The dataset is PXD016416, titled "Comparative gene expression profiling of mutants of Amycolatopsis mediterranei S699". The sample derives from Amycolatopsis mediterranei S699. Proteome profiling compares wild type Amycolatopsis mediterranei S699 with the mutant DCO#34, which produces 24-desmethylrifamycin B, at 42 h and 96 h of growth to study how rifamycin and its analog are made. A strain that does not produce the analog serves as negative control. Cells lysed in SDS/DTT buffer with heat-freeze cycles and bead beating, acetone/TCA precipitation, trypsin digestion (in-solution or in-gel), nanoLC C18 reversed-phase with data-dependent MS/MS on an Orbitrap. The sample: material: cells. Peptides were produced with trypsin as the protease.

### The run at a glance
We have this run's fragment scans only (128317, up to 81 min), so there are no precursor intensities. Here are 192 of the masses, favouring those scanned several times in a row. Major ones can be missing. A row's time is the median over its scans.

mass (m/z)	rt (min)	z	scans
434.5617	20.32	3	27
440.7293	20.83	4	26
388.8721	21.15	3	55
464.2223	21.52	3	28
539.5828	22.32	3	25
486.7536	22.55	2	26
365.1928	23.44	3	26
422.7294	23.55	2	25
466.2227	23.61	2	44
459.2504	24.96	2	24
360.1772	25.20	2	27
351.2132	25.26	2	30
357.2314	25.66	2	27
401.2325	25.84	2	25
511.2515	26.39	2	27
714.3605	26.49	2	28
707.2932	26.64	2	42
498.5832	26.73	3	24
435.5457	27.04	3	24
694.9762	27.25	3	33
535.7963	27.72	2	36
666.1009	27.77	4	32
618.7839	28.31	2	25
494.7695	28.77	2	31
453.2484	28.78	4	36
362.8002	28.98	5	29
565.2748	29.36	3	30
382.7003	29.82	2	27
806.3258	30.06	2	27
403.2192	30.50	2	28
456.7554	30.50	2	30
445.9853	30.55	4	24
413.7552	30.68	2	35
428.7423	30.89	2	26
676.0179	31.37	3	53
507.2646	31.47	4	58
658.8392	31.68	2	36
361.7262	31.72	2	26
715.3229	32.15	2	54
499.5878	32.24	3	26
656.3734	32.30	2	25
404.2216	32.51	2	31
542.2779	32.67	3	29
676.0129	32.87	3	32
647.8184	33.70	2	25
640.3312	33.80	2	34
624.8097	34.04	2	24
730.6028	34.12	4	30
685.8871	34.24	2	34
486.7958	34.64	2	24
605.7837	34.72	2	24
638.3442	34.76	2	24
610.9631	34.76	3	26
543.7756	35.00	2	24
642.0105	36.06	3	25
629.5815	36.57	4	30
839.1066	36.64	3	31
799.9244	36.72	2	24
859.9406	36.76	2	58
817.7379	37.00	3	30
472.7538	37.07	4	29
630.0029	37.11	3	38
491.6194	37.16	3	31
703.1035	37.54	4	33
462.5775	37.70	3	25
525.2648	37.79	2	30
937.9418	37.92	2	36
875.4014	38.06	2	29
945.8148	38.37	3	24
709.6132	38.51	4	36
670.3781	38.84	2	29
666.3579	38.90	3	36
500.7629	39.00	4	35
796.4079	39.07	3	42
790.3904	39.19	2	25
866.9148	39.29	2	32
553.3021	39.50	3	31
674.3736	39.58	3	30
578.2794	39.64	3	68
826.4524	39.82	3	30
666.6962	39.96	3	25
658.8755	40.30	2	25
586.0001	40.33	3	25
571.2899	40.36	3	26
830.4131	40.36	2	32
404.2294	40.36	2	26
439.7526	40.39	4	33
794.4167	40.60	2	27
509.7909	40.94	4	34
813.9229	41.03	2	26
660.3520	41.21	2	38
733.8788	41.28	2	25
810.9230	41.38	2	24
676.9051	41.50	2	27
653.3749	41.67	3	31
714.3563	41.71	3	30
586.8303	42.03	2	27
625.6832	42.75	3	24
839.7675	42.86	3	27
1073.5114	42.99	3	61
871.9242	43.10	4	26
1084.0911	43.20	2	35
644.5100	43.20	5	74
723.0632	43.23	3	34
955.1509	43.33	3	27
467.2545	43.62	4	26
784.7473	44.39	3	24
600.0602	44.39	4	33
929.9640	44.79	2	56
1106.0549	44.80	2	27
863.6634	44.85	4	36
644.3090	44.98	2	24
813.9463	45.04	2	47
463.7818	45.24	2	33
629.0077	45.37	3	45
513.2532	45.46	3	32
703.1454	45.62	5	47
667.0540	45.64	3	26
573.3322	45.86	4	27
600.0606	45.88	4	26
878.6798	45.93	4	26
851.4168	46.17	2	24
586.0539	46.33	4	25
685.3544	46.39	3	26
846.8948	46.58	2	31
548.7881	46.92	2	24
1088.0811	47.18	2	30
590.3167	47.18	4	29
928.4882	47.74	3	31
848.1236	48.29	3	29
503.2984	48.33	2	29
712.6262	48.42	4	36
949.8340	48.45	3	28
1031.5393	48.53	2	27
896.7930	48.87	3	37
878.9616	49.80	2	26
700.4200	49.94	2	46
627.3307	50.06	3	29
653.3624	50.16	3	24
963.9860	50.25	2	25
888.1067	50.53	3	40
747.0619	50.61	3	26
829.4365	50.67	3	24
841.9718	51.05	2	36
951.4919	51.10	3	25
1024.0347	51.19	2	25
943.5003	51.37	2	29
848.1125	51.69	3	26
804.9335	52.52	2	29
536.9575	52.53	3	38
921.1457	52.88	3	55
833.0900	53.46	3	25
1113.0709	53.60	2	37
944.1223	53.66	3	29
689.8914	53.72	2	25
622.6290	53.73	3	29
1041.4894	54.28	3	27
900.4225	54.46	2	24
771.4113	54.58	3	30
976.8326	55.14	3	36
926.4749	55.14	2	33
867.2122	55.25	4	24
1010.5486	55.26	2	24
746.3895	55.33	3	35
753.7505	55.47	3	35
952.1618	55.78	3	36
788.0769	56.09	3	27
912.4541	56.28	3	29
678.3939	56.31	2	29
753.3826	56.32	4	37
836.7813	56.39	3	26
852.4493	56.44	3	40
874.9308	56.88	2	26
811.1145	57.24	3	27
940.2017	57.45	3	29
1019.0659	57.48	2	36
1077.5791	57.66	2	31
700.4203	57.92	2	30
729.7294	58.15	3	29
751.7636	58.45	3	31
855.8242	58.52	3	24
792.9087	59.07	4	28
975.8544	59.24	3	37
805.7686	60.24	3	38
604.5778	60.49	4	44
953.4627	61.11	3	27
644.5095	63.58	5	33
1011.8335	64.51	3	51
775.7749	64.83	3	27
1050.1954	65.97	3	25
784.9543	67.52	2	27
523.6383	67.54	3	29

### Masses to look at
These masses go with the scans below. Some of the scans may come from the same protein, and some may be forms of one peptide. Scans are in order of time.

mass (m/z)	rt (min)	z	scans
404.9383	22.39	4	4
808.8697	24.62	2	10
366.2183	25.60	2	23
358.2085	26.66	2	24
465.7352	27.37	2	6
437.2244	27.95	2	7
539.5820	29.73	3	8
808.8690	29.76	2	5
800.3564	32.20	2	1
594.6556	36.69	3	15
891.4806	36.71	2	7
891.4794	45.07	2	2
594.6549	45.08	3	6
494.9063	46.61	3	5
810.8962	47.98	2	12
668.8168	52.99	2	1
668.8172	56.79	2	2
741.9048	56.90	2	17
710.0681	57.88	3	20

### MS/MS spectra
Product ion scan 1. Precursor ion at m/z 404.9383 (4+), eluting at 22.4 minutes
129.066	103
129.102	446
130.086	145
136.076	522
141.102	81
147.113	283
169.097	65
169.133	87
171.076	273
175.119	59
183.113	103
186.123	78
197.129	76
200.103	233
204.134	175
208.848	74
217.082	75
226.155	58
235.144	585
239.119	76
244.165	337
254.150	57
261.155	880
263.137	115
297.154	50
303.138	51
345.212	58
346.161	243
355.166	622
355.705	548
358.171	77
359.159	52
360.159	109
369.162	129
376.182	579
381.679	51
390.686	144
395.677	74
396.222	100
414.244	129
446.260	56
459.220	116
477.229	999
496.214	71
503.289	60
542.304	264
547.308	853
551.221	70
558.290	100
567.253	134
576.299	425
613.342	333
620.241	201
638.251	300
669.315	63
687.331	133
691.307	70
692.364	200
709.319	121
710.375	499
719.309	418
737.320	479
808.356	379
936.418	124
First choice: QHPNVNASYNEDTK [low, 55%]; QHPNVNASYENDTK [very low, 5%]
The peaks leave doubt about the order of one residue pair.
Peak assignments, assuming the first: 129.102 (y1-18), 130.086 (y1-17), 136.076 (Y immonium), 147.113 (y1), 239.119 (b4^2), 346.161 (y3-17), 477.229 (b4), 576.299 (b5)
Further peaks fit a co-eluting peptide: VYTTTPK (2+), giving 244.165 (y2), 263.137 (b2), 345.212 (y3), 446.260 (y4), 547.308 (y5), 710.375 (y6)

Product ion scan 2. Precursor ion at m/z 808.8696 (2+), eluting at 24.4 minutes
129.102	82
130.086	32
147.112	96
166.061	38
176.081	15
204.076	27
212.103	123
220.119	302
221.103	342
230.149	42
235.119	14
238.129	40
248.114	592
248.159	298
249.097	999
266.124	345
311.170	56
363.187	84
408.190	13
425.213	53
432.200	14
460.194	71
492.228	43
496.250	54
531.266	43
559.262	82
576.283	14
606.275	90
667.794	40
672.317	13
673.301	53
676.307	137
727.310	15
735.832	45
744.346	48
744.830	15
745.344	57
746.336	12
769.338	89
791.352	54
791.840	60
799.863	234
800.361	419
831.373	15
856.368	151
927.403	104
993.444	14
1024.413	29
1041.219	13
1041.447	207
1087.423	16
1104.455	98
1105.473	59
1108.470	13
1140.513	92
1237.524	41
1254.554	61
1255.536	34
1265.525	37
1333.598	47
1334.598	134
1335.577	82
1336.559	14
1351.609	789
First choice: QHPNVNASYNEDTK [very high, 99%]
Peak assignments: 129.102 (y1-18), 130.086 (y1-17), 147.112 (y1), 212.103 (int. PN), 230.149 (y2-18), 235.119 (int. HP), 238.129 (a2), 248.114 (b2-18), 248.159 (y2), 249.097 (b2-17), 266.124 (b2), 311.170 (int. PNV), 363.187 (y3), 425.213 (int. PNVN), 460.194 (b4-17), 492.228 (y4), 496.250 (int. PNVNA), 559.262 (b5-17), 576.283 (b5), 606.275 (y5), 667.794 (y12-17^2), 672.317 (b6-18), 673.301 (b6-17), 676.307 (y12^2), 735.832 (y13-18^2), 744.346 (b7-17), 744.830 (y13^2), 769.338 (y6), 799.863 (p-18^2), 800.361 (p-17^2), 831.373 (b8-17), 856.368 (y7), 927.403 (y8), 993.444 (b9-18), 1024.413 (y9-17), 1041.447 (y9), 1108.470 (b10-17), 1140.513 (y10), 1237.524 (b11-17), 1254.554 (b11), 1333.598 (y12-18), 1351.609 (y12)

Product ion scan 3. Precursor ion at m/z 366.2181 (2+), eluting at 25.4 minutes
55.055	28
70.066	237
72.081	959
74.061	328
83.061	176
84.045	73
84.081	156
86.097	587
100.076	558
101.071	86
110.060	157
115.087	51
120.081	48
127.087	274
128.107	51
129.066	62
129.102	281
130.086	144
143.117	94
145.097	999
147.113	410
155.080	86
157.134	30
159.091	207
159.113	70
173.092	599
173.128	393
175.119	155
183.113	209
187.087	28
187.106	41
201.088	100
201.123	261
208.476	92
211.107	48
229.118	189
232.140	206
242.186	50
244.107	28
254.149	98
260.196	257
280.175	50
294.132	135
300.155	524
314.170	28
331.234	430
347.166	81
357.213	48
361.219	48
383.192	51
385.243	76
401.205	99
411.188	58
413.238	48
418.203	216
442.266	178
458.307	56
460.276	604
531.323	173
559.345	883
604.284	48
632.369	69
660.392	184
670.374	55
First choice: ATVEALK [very high, 99%]
Peak assignments: 72.081 (V immonium), 74.061 (T immonium), 84.045 (E-18 immonium), 84.081 (K-17 immonium), 86.097 (L/I immonium), 129.102 (y1-18), 130.086 (y1-17), 145.097 (a2), 147.113 (y1), 155.080 (b2-18), 173.092 (b2), 173.128 (int. TV-28), 183.113 (int. TV-18), 201.088 (int. EA), 201.123 (int. TV), 211.107 (int. VE-18), 229.118 (int. VE), 242.186 (y2-18), 254.149 (b3-18), 260.196 (y2), 280.175 (y5^2), 300.155 (int. VEA), 314.170 (int. EAL), 331.234 (y3), 357.213 (p-18^2), 383.192 (b4-18), 401.205 (b4), 413.238 (int. VEAL), 442.266 (y4-18), 460.276 (y4), 559.345 (y5), 660.392 (y6)

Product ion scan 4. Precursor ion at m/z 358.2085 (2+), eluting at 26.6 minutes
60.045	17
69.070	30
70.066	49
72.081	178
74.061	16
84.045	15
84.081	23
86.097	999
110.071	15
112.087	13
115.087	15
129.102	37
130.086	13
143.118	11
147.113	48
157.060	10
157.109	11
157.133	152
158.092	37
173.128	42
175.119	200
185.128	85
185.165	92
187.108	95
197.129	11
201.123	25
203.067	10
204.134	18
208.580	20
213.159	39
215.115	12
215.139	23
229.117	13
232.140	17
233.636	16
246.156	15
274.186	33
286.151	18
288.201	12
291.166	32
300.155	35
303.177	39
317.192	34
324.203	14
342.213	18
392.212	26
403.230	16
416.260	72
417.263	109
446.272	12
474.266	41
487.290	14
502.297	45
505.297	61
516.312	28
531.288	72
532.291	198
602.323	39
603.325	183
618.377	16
First choice: IADLAGR [very high, 98%]
Peak assignments: 86.097 (L/I immonium), 112.087 (R-17 immonium), 157.109 (y1-18), 157.133 (a2), 158.092 (y1-17), 175.119 (y1), 185.128 (b2), 201.123 (int. DL-28), 215.115 (y2-17), 229.117 (int. DL), 232.140 (y2), 286.151 (y3-17), 300.155 (b3), 303.177 (y3), 416.260 (y4), 531.288 (y5), 602.323 (y6)

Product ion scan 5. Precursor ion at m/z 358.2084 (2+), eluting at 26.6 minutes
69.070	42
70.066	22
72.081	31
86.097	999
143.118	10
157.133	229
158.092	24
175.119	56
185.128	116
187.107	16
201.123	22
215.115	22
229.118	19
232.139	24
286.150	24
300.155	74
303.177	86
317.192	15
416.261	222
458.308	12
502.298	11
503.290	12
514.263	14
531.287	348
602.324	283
Same precursor as scan 4 and at about the same time. Recurring here: scan 4's b2, b3, y1, y2, y3, y4, y5 and y6.
First choice: IADLAGR [very high, 98%]
Peak assignments: 86.097 (L/I immonium), 157.133 (a2), 158.092 (y1-17), 175.119 (y1), 185.128 (b2), 201.123 (int. DL-28), 215.115 (y2-17), 229.118 (int. DL), 232.139 (y2), 286.150 (y3-17), 300.155 (b3), 303.177 (y3), 416.261 (y4), 514.263 (y5-17), 531.287 (y5), 602.324 (y6)

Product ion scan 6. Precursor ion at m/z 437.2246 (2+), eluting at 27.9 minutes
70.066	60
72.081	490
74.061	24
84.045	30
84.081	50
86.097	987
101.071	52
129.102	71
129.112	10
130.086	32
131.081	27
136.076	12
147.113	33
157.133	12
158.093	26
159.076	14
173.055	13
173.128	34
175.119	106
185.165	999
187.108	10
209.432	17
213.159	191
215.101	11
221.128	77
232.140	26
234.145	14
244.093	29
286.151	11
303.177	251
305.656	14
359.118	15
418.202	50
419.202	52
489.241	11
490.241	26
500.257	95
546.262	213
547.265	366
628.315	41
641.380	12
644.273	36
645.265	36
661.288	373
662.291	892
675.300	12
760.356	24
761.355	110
First choice: LVDGADAGR [very high, 99%]
Peak assignments: 72.081 (V immonium), 86.097 (L/I immonium), 129.112 (R immonium), 158.093 (y1-17), 173.055 (int. DG), 175.119 (y1), 185.165 (a2), 187.108 (int. VD-28), 213.159 (b2), 215.101 (int. VD), 232.140 (y2), 244.093 (int. DGA), 286.151 (y3-17), 303.177 (y3), 359.118 (int. DGAD), 418.202 (y4), 489.241 (y5), 546.262 (y6), 661.288 (y7), 760.356 (y8)

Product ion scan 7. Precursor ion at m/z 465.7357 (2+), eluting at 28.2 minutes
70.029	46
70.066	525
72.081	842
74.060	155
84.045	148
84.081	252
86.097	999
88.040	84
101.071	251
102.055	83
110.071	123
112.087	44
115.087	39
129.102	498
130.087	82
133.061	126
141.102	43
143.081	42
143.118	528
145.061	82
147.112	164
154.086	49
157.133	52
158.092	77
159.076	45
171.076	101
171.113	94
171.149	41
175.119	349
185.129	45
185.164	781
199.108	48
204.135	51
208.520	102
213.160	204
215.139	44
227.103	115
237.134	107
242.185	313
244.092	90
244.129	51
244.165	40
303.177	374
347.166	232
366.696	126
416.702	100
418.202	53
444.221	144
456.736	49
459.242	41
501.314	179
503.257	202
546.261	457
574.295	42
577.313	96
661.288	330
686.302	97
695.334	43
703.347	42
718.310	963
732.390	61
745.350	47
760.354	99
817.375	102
Compared with scan 6, the neutral mass is about 57.02 Da heavier. The peaks in common include scan 6's b2, y1, y3, y4 and y6. Moved by the same mass: scan 6's y7 to 718.310, y8 to 817.375.
First choice: LVD[Carbamidomethyl]GADAGR [moderate, 65%]; [Carbamidomethyl]-LVDGADAGR [very low, 10%]
Localization is not certain.
Peak assignments, assuming the first: 72.081 (V immonium), 86.097 (L/I immonium), 88.040 (D immonium), 112.087 (R-17 immonium), 158.092 (y1-17), 175.119 (y1), 185.164 (a2), 213.160 (b2), 244.092 (int. GAD), 303.177 (y3), 418.202 (y4), 546.261 (y6), 718.310 (y7), 817.375 (y8)

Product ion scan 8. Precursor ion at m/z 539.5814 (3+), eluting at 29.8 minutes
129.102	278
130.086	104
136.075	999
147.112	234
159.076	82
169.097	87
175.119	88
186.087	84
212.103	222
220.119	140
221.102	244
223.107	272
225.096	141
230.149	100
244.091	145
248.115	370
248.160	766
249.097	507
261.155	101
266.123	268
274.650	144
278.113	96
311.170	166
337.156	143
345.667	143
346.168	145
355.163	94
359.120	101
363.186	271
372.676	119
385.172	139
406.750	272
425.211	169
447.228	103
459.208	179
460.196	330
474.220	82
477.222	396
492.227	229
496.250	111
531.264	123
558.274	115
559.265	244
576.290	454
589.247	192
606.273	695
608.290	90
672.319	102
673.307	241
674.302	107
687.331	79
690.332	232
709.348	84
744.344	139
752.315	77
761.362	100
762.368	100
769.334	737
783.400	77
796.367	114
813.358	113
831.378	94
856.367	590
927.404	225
The same neutral mass as scan 2, in a different charge state, but 5 min later. The peaks in common include that scan's y1, y2, y3, y4, y5, y6, y7 and y8.
First choice: QHPNVNASYNEDTK [very high, 99%]
Peak assignments: 129.102 (y1-18), 130.086 (y1-17), 136.075 (Y immonium), 147.112 (y1), 159.076 (int. AS), 186.087 (int. NA), 212.103 (int. PN), 230.149 (y2-18), 244.091 (int. NE), 248.115 (b2-18), 248.160 (y2), 249.097 (b2-17), 266.123 (b2), 278.113 (int. YN), 311.170 (int. PNV), 337.156 (b6-17^2), 345.667 (b6^2), 359.120 (int. NED), 363.186 (y3), 372.676 (b7-17^2), 385.172 (y6^2), 425.211 (int. PNVN), 459.208 (b4-18), 460.196 (b4-17), 474.220 (y4-18), 477.222 (b4), 492.227 (y4), 496.250 (int. PNVNA), 558.274 (b5-18), 559.265 (b5-17), 576.290 (b5), 589.247 (y5-17), 606.273 (y5), 672.319 (b6-18), 673.307 (b6-17), 690.332 (b6), 744.344 (b7-17), 752.315 (y6-17), 761.362 (b7), 769.334 (y6), 831.378 (b8-17), 856.367 (y7), 927.404 (y8)

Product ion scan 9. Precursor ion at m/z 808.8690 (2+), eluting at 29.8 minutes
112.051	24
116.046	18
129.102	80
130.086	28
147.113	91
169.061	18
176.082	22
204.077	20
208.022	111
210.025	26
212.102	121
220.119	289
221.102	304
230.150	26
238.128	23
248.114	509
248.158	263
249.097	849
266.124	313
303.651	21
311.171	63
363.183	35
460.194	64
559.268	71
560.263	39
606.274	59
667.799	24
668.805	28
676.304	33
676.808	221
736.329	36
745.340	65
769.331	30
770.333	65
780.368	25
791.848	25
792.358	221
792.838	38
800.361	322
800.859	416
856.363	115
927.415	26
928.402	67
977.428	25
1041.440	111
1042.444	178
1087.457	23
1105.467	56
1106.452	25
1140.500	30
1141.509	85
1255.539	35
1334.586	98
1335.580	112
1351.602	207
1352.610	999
Same neutral mass as scan 8, at another charge and at about the same time. Recurring here: that scan's b2, y1, y2, y5, y6, y7 and y8.
First choice: QHPNVNASYNEDTK [very high, 99%]
Peak assignments: 129.102 (y1-18), 130.086 (y1-17), 147.113 (y1), 212.102 (int. PN), 230.150 (y2-18), 238.128 (a2), 248.114 (b2-18), 248.158 (y2), 249.097 (b2-17), 266.124 (b2), 311.171 (int. PNV), 363.183 (b3), 460.194 (b4-17), 559.268 (b5-17), 606.274 (y5), 667.799 (y12-17^2), 676.304 (y12^2), 736.329 (y13-17^2), 769.331 (y6), 800.361 (p-17^2), 800.859 (p-17^2 isotope), 856.363 (y7), 927.415 (y8), 1041.440 (y9), 1140.500 (y10), 1334.586 (y12-17), 1335.580 (y12-17 isotope), 1351.602 (y12)

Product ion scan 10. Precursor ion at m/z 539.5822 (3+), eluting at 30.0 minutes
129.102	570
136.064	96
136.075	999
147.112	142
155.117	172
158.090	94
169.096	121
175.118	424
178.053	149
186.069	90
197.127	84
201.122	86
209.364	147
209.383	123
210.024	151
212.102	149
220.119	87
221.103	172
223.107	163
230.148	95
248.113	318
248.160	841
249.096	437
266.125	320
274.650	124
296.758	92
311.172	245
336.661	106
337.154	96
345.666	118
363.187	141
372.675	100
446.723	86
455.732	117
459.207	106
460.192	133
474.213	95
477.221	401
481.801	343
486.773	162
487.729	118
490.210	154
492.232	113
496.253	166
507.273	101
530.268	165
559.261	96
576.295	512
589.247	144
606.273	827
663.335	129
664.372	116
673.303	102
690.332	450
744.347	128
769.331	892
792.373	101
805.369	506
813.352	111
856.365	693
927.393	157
Same neutral mass as scan 2, in a different charge state, but 6 min later. The peaks in common include scan 2's y1, y2, y3, y4, y5, y6, y7 and y8.
First choice: QHPNVNASYNEDTK [very high, 99%]
Peak assignments: 129.102 (y1-18), 136.075 (Y immonium), 147.112 (y1), 212.102 (int. PN), 230.148 (y2-18), 248.113 (b2-18), 248.160 (y2), 249.096 (b2-17), 266.125 (b2), 311.172 (int. PNV), 336.661 (b6-18^2), 337.154 (b6-17^2), 345.666 (b6^2), 363.187 (y3), 372.675 (b7-17^2), 459.207 (b4-18), 460.192 (b4-17), 474.213 (y4-18), 477.221 (b4), 492.232 (y4), 496.253 (int. PNVNA), 559.261 (b5-17), 576.295 (b5), 589.247 (y5-17), 606.273 (y5), 673.303 (b6-17), 690.332 (b6), 744.347 (b7-17), 769.331 (y6), 856.365 (y7), 927.393 (y8)

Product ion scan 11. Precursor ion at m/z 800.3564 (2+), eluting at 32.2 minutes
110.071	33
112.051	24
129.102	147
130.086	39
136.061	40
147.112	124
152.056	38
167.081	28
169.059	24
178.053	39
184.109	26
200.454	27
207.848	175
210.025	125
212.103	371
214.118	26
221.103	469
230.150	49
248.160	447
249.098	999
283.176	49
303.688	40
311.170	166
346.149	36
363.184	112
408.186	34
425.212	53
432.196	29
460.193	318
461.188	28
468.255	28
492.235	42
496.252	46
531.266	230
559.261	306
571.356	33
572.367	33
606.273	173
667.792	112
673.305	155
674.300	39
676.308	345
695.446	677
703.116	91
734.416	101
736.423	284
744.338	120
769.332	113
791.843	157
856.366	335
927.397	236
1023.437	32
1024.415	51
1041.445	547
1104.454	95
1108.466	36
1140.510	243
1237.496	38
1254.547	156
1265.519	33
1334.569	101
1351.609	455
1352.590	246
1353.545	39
Relative to scan 8, this peptide measures about 17.02 Da lighter. Recurring here: scan 8's y1, y2, y3, y4, y5, y6, y7 and y8. Shifted by that mass: that scan's b2 to 249.098, b4 to 460.193, b5 to 559.261, b6 to 673.305, b7 to 744.338.
First choice: [Gln->pyro-Glu]-QHPNVNASYNEDTK [very high, 99%]
Peak assignments: 110.071 (H immonium), 129.102 (y1-18), 130.086 (y1-17), 147.112 (y1), 184.109 (int. PN-28), 212.103 (int. PN), 214.118 (int. NV), 221.103 (a2), 230.150 (y2-18), 248.160 (y2), 249.098 (b2), 311.170 (int. PNV), 346.149 (b3), 363.184 (y3), 425.212 (int. PNVN), 432.196 (a4), 460.193 (b4), 492.235 (y4), 496.252 (int. PNVNA), 531.266 (a5), 559.261 (b5), 606.273 (y5), 667.792 (y12-17^2), 673.305 (b6), 676.308 (y12^2), 744.338 (b7), 769.332 (y6), 791.843 (p-17^2), 856.366 (y7), 927.397 (y8), 1023.437 (y9-18), 1024.415 (y9-17), 1041.445 (y9), 1108.466 (b10), 1140.510 (y10), 1254.547 (y11), 1334.569 (y12-17), 1351.609 (y12)

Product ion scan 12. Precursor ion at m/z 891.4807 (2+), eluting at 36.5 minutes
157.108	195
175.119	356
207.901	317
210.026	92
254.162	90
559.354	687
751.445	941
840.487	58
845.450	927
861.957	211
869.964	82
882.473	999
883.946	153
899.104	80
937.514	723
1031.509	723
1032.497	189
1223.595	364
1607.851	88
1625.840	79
First choice: RPVVIADADGNDTIAVR [high, 90%]
Peak assignments: 157.108 (y1-18), 175.119 (y1), 254.162 (b2), 559.354 (y5), 751.445 (b7), 845.450 (y8), 882.473 (p-18^2), 937.514 (b9), 1031.509 (y10), 1223.595 (b12), 1607.851 (b16), 1625.840 (y16)

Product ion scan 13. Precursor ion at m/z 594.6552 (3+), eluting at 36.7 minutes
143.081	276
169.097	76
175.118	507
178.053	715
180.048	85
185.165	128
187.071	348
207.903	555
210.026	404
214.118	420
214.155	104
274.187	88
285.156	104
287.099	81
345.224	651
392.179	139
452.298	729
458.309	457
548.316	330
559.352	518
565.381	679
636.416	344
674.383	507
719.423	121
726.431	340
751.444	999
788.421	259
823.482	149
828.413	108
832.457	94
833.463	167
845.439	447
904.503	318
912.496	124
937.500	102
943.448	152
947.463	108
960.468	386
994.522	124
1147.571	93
Same neutral mass as scan 12, at another charge and at about the same time. Recurring here: scan 12's b7, b9, y1, y5 and y8.
First choice: RPVVIADADGNDTIAVR [very high, 99%]
Peak assignments: 175.118 (y1), 187.071 (int. AD), 274.187 (y2), 287.099 (int. DGN), 345.224 (y3), 452.298 (b4), 458.309 (y4), 559.352 (y5), 565.381 (b5), 636.416 (b6), 674.383 (y6), 751.444 (b7), 788.421 (y7), 828.413 (y8-17), 845.439 (y8), 937.500 (b9), 943.448 (y9-17), 960.468 (y9), 994.522 (b10)

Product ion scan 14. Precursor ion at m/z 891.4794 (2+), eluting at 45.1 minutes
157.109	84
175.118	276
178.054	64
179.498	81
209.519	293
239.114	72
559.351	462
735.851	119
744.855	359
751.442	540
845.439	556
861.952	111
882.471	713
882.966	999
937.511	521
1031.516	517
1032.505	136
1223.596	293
Same neutral mass as scan 13, at another charge, but 8 min later. Shared peaks include scan 13's b7, b9, y1, y5 and y8.
First choice: RPVVIADADGNDTIAVR [high, 90%]
Peak assignments: 157.109 (y1-18), 175.118 (y1), 559.351 (y5), 751.442 (b7), 845.439 (y8), 882.471 (p-18^2), 882.966 (p-17^2), 937.511 (b9), 1031.516 (y10), 1223.596 (b12)

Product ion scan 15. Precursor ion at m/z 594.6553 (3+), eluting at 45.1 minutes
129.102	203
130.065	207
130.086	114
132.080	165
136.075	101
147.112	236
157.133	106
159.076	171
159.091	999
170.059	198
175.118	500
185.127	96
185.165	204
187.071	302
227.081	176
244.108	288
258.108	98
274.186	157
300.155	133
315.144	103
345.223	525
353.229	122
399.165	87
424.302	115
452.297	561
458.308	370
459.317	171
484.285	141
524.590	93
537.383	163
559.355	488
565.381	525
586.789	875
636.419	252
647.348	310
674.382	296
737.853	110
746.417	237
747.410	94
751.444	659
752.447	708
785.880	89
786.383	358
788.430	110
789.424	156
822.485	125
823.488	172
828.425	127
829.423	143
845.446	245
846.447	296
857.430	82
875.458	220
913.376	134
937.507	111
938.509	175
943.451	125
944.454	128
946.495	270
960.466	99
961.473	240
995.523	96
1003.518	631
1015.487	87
The same neutral mass as scan 14, at another charge and at about the same time. The peaks in common include that scan's b7, b9, y1, y5 and y8.
First choice: RPVVIADADGNDTIAVR [very high, 99%]
Peak assignments: 175.118 (y1), 258.108 (int. ADA), 274.186 (y2), 300.155 (int. IAD), 345.223 (y3), 353.229 (b3), 424.302 (a4), 452.297 (b4), 458.308 (y4), 537.383 (a5), 559.355 (y5), 565.381 (b5), 636.419 (b6), 674.382 (y6), 751.444 (b7), 788.430 (y7), 822.485 (b8), 828.425 (y8-17), 845.446 (y8), 937.507 (b9), 943.451 (y9-17), 944.454 (y9-17 isotope), 960.466 (y9)

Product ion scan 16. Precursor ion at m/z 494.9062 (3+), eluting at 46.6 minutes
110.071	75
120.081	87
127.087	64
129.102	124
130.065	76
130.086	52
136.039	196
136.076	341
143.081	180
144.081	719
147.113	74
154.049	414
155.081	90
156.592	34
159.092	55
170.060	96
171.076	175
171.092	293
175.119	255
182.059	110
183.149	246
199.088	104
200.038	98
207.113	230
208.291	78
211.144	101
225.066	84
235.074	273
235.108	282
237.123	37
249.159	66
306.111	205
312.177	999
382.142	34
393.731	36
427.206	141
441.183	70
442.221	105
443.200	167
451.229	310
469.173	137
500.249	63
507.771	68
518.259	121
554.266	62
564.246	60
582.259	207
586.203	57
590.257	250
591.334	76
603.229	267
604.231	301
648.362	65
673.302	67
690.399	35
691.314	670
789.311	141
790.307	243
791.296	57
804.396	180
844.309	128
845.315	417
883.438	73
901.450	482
First choice: SM[Oxidation]AYLPLTYDHR [very high, 99%]
Peak assignments: 110.071 (H immonium), 136.076 (Y immonium), 156.592 (y2^2), 171.076 (b2-64), 175.119 (y1), 183.149 (int. LP-28), 207.113 (int. AY-28), 211.144 (int. LP), 235.074 (b2), 235.108 (int. AY), 306.111 (b3), 312.177 (y2), 382.142 (int. M[Oxidation]AY), 427.206 (y3), 441.183 (a4), 442.221 (y7-18^2), 451.229 (y7^2), 469.173 (b4), 507.771 (y8^2), 518.259 (b5-64), 554.266 (a5), 564.246 (b5-18), 582.259 (b5), 673.302 (y5-18), 691.314 (y5), 804.396 (y6), 883.438 (y7-18), 901.450 (y7)

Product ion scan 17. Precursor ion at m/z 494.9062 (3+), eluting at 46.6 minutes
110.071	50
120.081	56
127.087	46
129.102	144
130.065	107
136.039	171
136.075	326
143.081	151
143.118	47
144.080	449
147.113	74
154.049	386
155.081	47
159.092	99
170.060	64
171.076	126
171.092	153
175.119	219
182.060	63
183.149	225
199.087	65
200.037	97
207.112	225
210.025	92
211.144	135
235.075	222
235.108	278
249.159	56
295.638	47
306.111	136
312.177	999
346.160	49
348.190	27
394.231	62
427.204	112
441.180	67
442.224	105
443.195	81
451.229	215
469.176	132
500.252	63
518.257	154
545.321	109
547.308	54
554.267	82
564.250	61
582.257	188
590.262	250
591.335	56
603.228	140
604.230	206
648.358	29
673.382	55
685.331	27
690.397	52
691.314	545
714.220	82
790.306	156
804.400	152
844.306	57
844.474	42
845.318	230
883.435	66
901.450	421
The same precursor as scan 16 and at about the same time. Recurring here: scan 16's b5, y1, y2, y3, y5, y6, y7 and y7^2.
First choice: SM[Oxidation]AYLPLTYDHR [very high, 99%]
Peak assignments: 110.071 (H immonium), 136.075 (Y immonium), 171.076 (b2-64), 175.119 (y1), 183.149 (int. LP-28), 207.112 (int. AY-28), 211.144 (int. LP), 235.075 (b2), 235.108 (int. AY), 295.638 (y4^2), 306.111 (b3), 312.177 (y2), 346.160 (y5^2), 348.190 (int. AYL), 427.204 (y3), 441.180 (a4), 442.224 (y7-18^2), 451.229 (y7^2), 469.176 (b4), 518.257 (b5-64), 554.267 (a5), 564.250 (b5-18), 582.257 (b5), 590.262 (y4), 691.314 (y5), 804.400 (y6), 883.435 (y7-18), 901.450 (y7)

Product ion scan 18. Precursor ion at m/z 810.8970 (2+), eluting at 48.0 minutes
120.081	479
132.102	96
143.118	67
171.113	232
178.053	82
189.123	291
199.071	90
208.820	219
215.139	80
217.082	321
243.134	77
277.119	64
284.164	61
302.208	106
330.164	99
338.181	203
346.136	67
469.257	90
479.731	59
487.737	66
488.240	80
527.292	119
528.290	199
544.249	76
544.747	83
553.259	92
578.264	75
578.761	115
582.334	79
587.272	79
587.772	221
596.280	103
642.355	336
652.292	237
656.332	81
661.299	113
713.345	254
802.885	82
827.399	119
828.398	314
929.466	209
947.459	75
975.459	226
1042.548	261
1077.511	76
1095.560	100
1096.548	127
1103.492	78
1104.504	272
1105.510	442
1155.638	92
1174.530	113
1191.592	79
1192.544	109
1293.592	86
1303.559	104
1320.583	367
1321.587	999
First choice: QRLEEGNFESELGL [very high, 99%]
Peak assignments: 120.081 (F immonium), 132.102 (y1), 171.113 (y2-18), 189.123 (y2), 302.208 (y3), 487.737 (b8^2), 488.240 (b8^2 isotope), 527.292 (b4), 587.272 (b10-17^2), 656.332 (b5), 713.345 (b6), 827.399 (b7), 947.459 (y9-18), 1103.492 (b9)

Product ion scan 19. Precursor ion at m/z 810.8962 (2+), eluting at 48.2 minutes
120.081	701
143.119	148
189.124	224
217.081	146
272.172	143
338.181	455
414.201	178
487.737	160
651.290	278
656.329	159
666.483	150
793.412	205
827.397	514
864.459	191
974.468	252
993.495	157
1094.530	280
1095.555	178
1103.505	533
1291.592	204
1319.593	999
Same precursor as scan 18 and at about the same time. The peaks in common include that scan's b5, b7, b8^2, b9 and y2.
First choice: QRLEEGNFESELGL [high, 90%]
Peak assignments: 120.081 (F immonium), 189.124 (y2), 217.081 (int. ES), 414.201 (b7^2), 487.737 (b8^2), 651.290 (b11-18^2), 656.329 (b5), 827.397 (b7), 974.468 (b8), 1103.505 (b9), 1291.592 (a11), 1319.593 (b11)

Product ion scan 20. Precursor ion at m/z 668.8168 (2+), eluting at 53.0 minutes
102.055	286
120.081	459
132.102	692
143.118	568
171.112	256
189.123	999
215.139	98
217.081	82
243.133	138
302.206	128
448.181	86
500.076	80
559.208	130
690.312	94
Against scan 18, the neutral mass is about 284.16 Da lighter. The peaks in common include scan 18's y1, y2 and y3. Moved by the same mass: that scan's b4 to 243.133 (b2 here).
First choice: LEEGNFESELGL [high, 90%]
Peak assignments: 102.055 (E immonium), 120.081 (F immonium), 132.102 (y1), 171.112 (y2-18), 189.123 (y2), 215.139 (a2), 217.081 (int. ES), 243.133 (b2), 302.206 (y3), 448.181 (int. EGNF), 690.312 (b6)

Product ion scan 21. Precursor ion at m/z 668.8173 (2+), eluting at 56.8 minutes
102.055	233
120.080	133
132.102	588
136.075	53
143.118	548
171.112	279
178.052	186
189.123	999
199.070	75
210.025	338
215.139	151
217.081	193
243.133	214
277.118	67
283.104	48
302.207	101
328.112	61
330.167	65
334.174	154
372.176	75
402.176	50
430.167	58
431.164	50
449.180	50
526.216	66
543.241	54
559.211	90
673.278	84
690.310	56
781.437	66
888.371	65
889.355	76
Same precursor as scan 20, but 4 min later. Shared peaks include scan 20's b2, b6, y1, y2 and y3.
First choice: LEEGNFESELGL [very high, 99%]
Peak assignments: 102.055 (E immonium), 120.080 (F immonium), 132.102 (y1), 171.112 (y2-18), 189.123 (y2), 199.070 (int. ES-18), 215.139 (a2), 217.081 (int. ES), 243.133 (b2), 277.118 (int. FE), 302.207 (y3), 330.167 (int. SEL), 372.176 (b3), 526.216 (b5-17), 543.241 (b5), 673.278 (b6-17), 690.310 (b6), 888.371 (b8-18), 889.355 (b8-17)

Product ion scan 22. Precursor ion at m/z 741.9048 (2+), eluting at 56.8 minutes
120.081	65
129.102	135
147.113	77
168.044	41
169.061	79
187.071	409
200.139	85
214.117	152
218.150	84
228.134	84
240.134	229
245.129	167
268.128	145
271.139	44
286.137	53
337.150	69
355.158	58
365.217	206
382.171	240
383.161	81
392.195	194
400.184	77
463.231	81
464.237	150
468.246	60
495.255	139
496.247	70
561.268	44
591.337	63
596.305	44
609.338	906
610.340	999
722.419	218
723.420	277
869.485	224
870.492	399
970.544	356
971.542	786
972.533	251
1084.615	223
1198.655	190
First choice: EGVNLTFLPFFAK [very high, 99%]
Peak assignments: 120.081 (F immonium), 129.102 (y1-18), 147.113 (y1), 169.061 (b2-18), 187.071 (b2), 200.139 (y2-18), 214.117 (int. VN), 218.150 (y2), 228.134 (int. NL), 245.129 (int. PF), 268.128 (b3-18), 271.139 (int. GVN), 286.137 (b3), 365.217 (y3), 382.171 (b4-18), 383.161 (b4-17), 392.195 (int. PFF), 400.184 (b4), 463.231 (int. PFFA), 495.255 (b5-18), 496.247 (b5-17), 596.305 (b6-18), 609.338 (y5), 722.419 (y6), 869.485 (y7), 970.544 (y8)

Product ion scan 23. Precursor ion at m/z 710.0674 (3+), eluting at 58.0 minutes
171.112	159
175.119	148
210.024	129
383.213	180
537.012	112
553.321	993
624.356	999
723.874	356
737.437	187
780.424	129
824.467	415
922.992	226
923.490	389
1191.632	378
First choice: GLLSVVIHDAGELSLAGLAHR [very high, 99%]
Peak assignments: 171.112 (b2), 175.119 (y1), 383.213 (y3), 553.321 (y5), 624.356 (y6), 723.874 (y14^2), 737.437 (y7), 780.424 (y15^2), 824.467 (y8), 922.992 (y18^2), 923.490 (y18^2 isotope), 1191.632 (b12)

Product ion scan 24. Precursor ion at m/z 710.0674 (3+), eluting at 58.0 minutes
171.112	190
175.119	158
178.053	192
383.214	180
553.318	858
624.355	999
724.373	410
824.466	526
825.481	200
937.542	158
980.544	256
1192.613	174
The same precursor as scan 23 and at about the same time. Recurring here: scan 23's b2, y1, y3, y5, y6 and y8.
First choice: GLLSVVIHDAGELSLAGLAHR [high, 90%]
Peak assignments: 171.112 (b2), 175.119 (y1), 383.214 (y3), 553.318 (y5), 624.355 (y6), 824.466 (y8), 937.542 (y9)

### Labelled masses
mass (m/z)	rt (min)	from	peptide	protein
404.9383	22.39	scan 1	QHPNVNASYNEDTK (uncertain)	Dihydrolipoamide acetyltransferase component of pyruvate dehydrogenase complex (A0A9R0NU52), if the peptide is right
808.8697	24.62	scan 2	QHPNVNASYNEDTK	Dihydrolipoamide acetyltransferase component of pyruvate dehydrogenase complex (A0A9R0NU52)
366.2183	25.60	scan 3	ATVEALK	Dihydrolipoamide acetyltransferase component of pyruvate dehydrogenase complex (A0A9R0NU52)
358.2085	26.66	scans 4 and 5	IADLAGR	Dihydrolipoamide acetyltransferase component of pyruvate dehydrogenase complex (A0A9R0NU52)
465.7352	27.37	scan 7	LVD[Carbamidomethyl]GADAGR (uncertain)	Dihydrolipoamide acetyltransferase component of pyruvate dehydrogenase complex (A0A9R0NU52), if the peptide is right
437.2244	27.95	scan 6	LVDGADAGR	Dihydrolipoamide acetyltransferase component of pyruvate dehydrogenase complex (A0A9R0NU52)
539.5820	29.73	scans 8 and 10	QHPNVNASYNEDTK	Dihydrolipoamide acetyltransferase component of pyruvate dehydrogenase complex (A0A9R0NU52)
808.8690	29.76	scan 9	QHPNVNASYNEDTK	Dihydrolipoamide acetyltransferase component of pyruvate dehydrogenase complex (A0A9R0NU52)
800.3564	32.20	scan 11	[Gln->pyro-Glu]-QHPNVNASYNEDTK	Dihydrolipoamide acetyltransferase component of pyruvate dehydrogenase complex (A0A9R0NU52)
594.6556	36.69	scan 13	RPVVIADADGNDTIAVR	Dihydrolipoamide acetyltransferase component of pyruvate dehydrogenase complex (A0A9R0NU52)
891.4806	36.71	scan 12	RPVVIADADGNDTIAVR	Dihydrolipoamide acetyltransferase component of pyruvate dehydrogenase complex (A0A9R0NU52)
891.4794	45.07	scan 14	RPVVIADADGNDTIAVR	Dihydrolipoamide acetyltransferase component of pyruvate dehydrogenase complex (A0A9R0NU52)
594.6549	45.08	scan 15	RPVVIADADGNDTIAVR	Dihydrolipoamide acetyltransferase component of pyruvate dehydrogenase complex (A0A9R0NU52)
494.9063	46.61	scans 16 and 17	SM[Oxidation]AYLPLTYDHR	Dihydrolipoamide acetyltransferase component of pyruvate dehydrogenase complex (A0A9R0NU52)
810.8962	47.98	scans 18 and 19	QRLEEGNFESELGL	Dihydrolipoamide acetyltransferase component of pyruvate dehydrogenase complex (A0A9R0NU52)
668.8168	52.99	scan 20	LEEGNFESELGL	Dihydrolipoamide acetyltransferase component of pyruvate dehydrogenase complex (A0A9R0NU52)
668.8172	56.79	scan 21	LEEGNFESELGL	Dihydrolipoamide acetyltransferase component of pyruvate dehydrogenase complex (A0A9R0NU52)
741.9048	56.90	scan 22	EGVNLTFLPFFAK	Dihydrolipoamide acetyltransferase component of pyruvate dehydrogenase complex (A0A9R0NU52)
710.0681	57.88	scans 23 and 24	GLLSVVIHDAGELSLAGLAHR	Dihydrolipoamide acetyltransferase component of pyruvate dehydrogenase complex (A0A9R0NU52)

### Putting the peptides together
- Scans 2, 3, 4, 5, 6, 8, 9, 10, 11, 12, 13, 14, 15, 16, 17, 18, 19, 20, 21, 22, 23 and 24: 10 peptides of Dihydrolipoamide acetyltransferase component of pyruvate dehydrogenase complex (RAM_11045, A0A9R0NU52). These scans cover residues 412-445, 464-491, 540-577 and 584-597 of its 597 residues. Scans 1 and 7 may belong here too.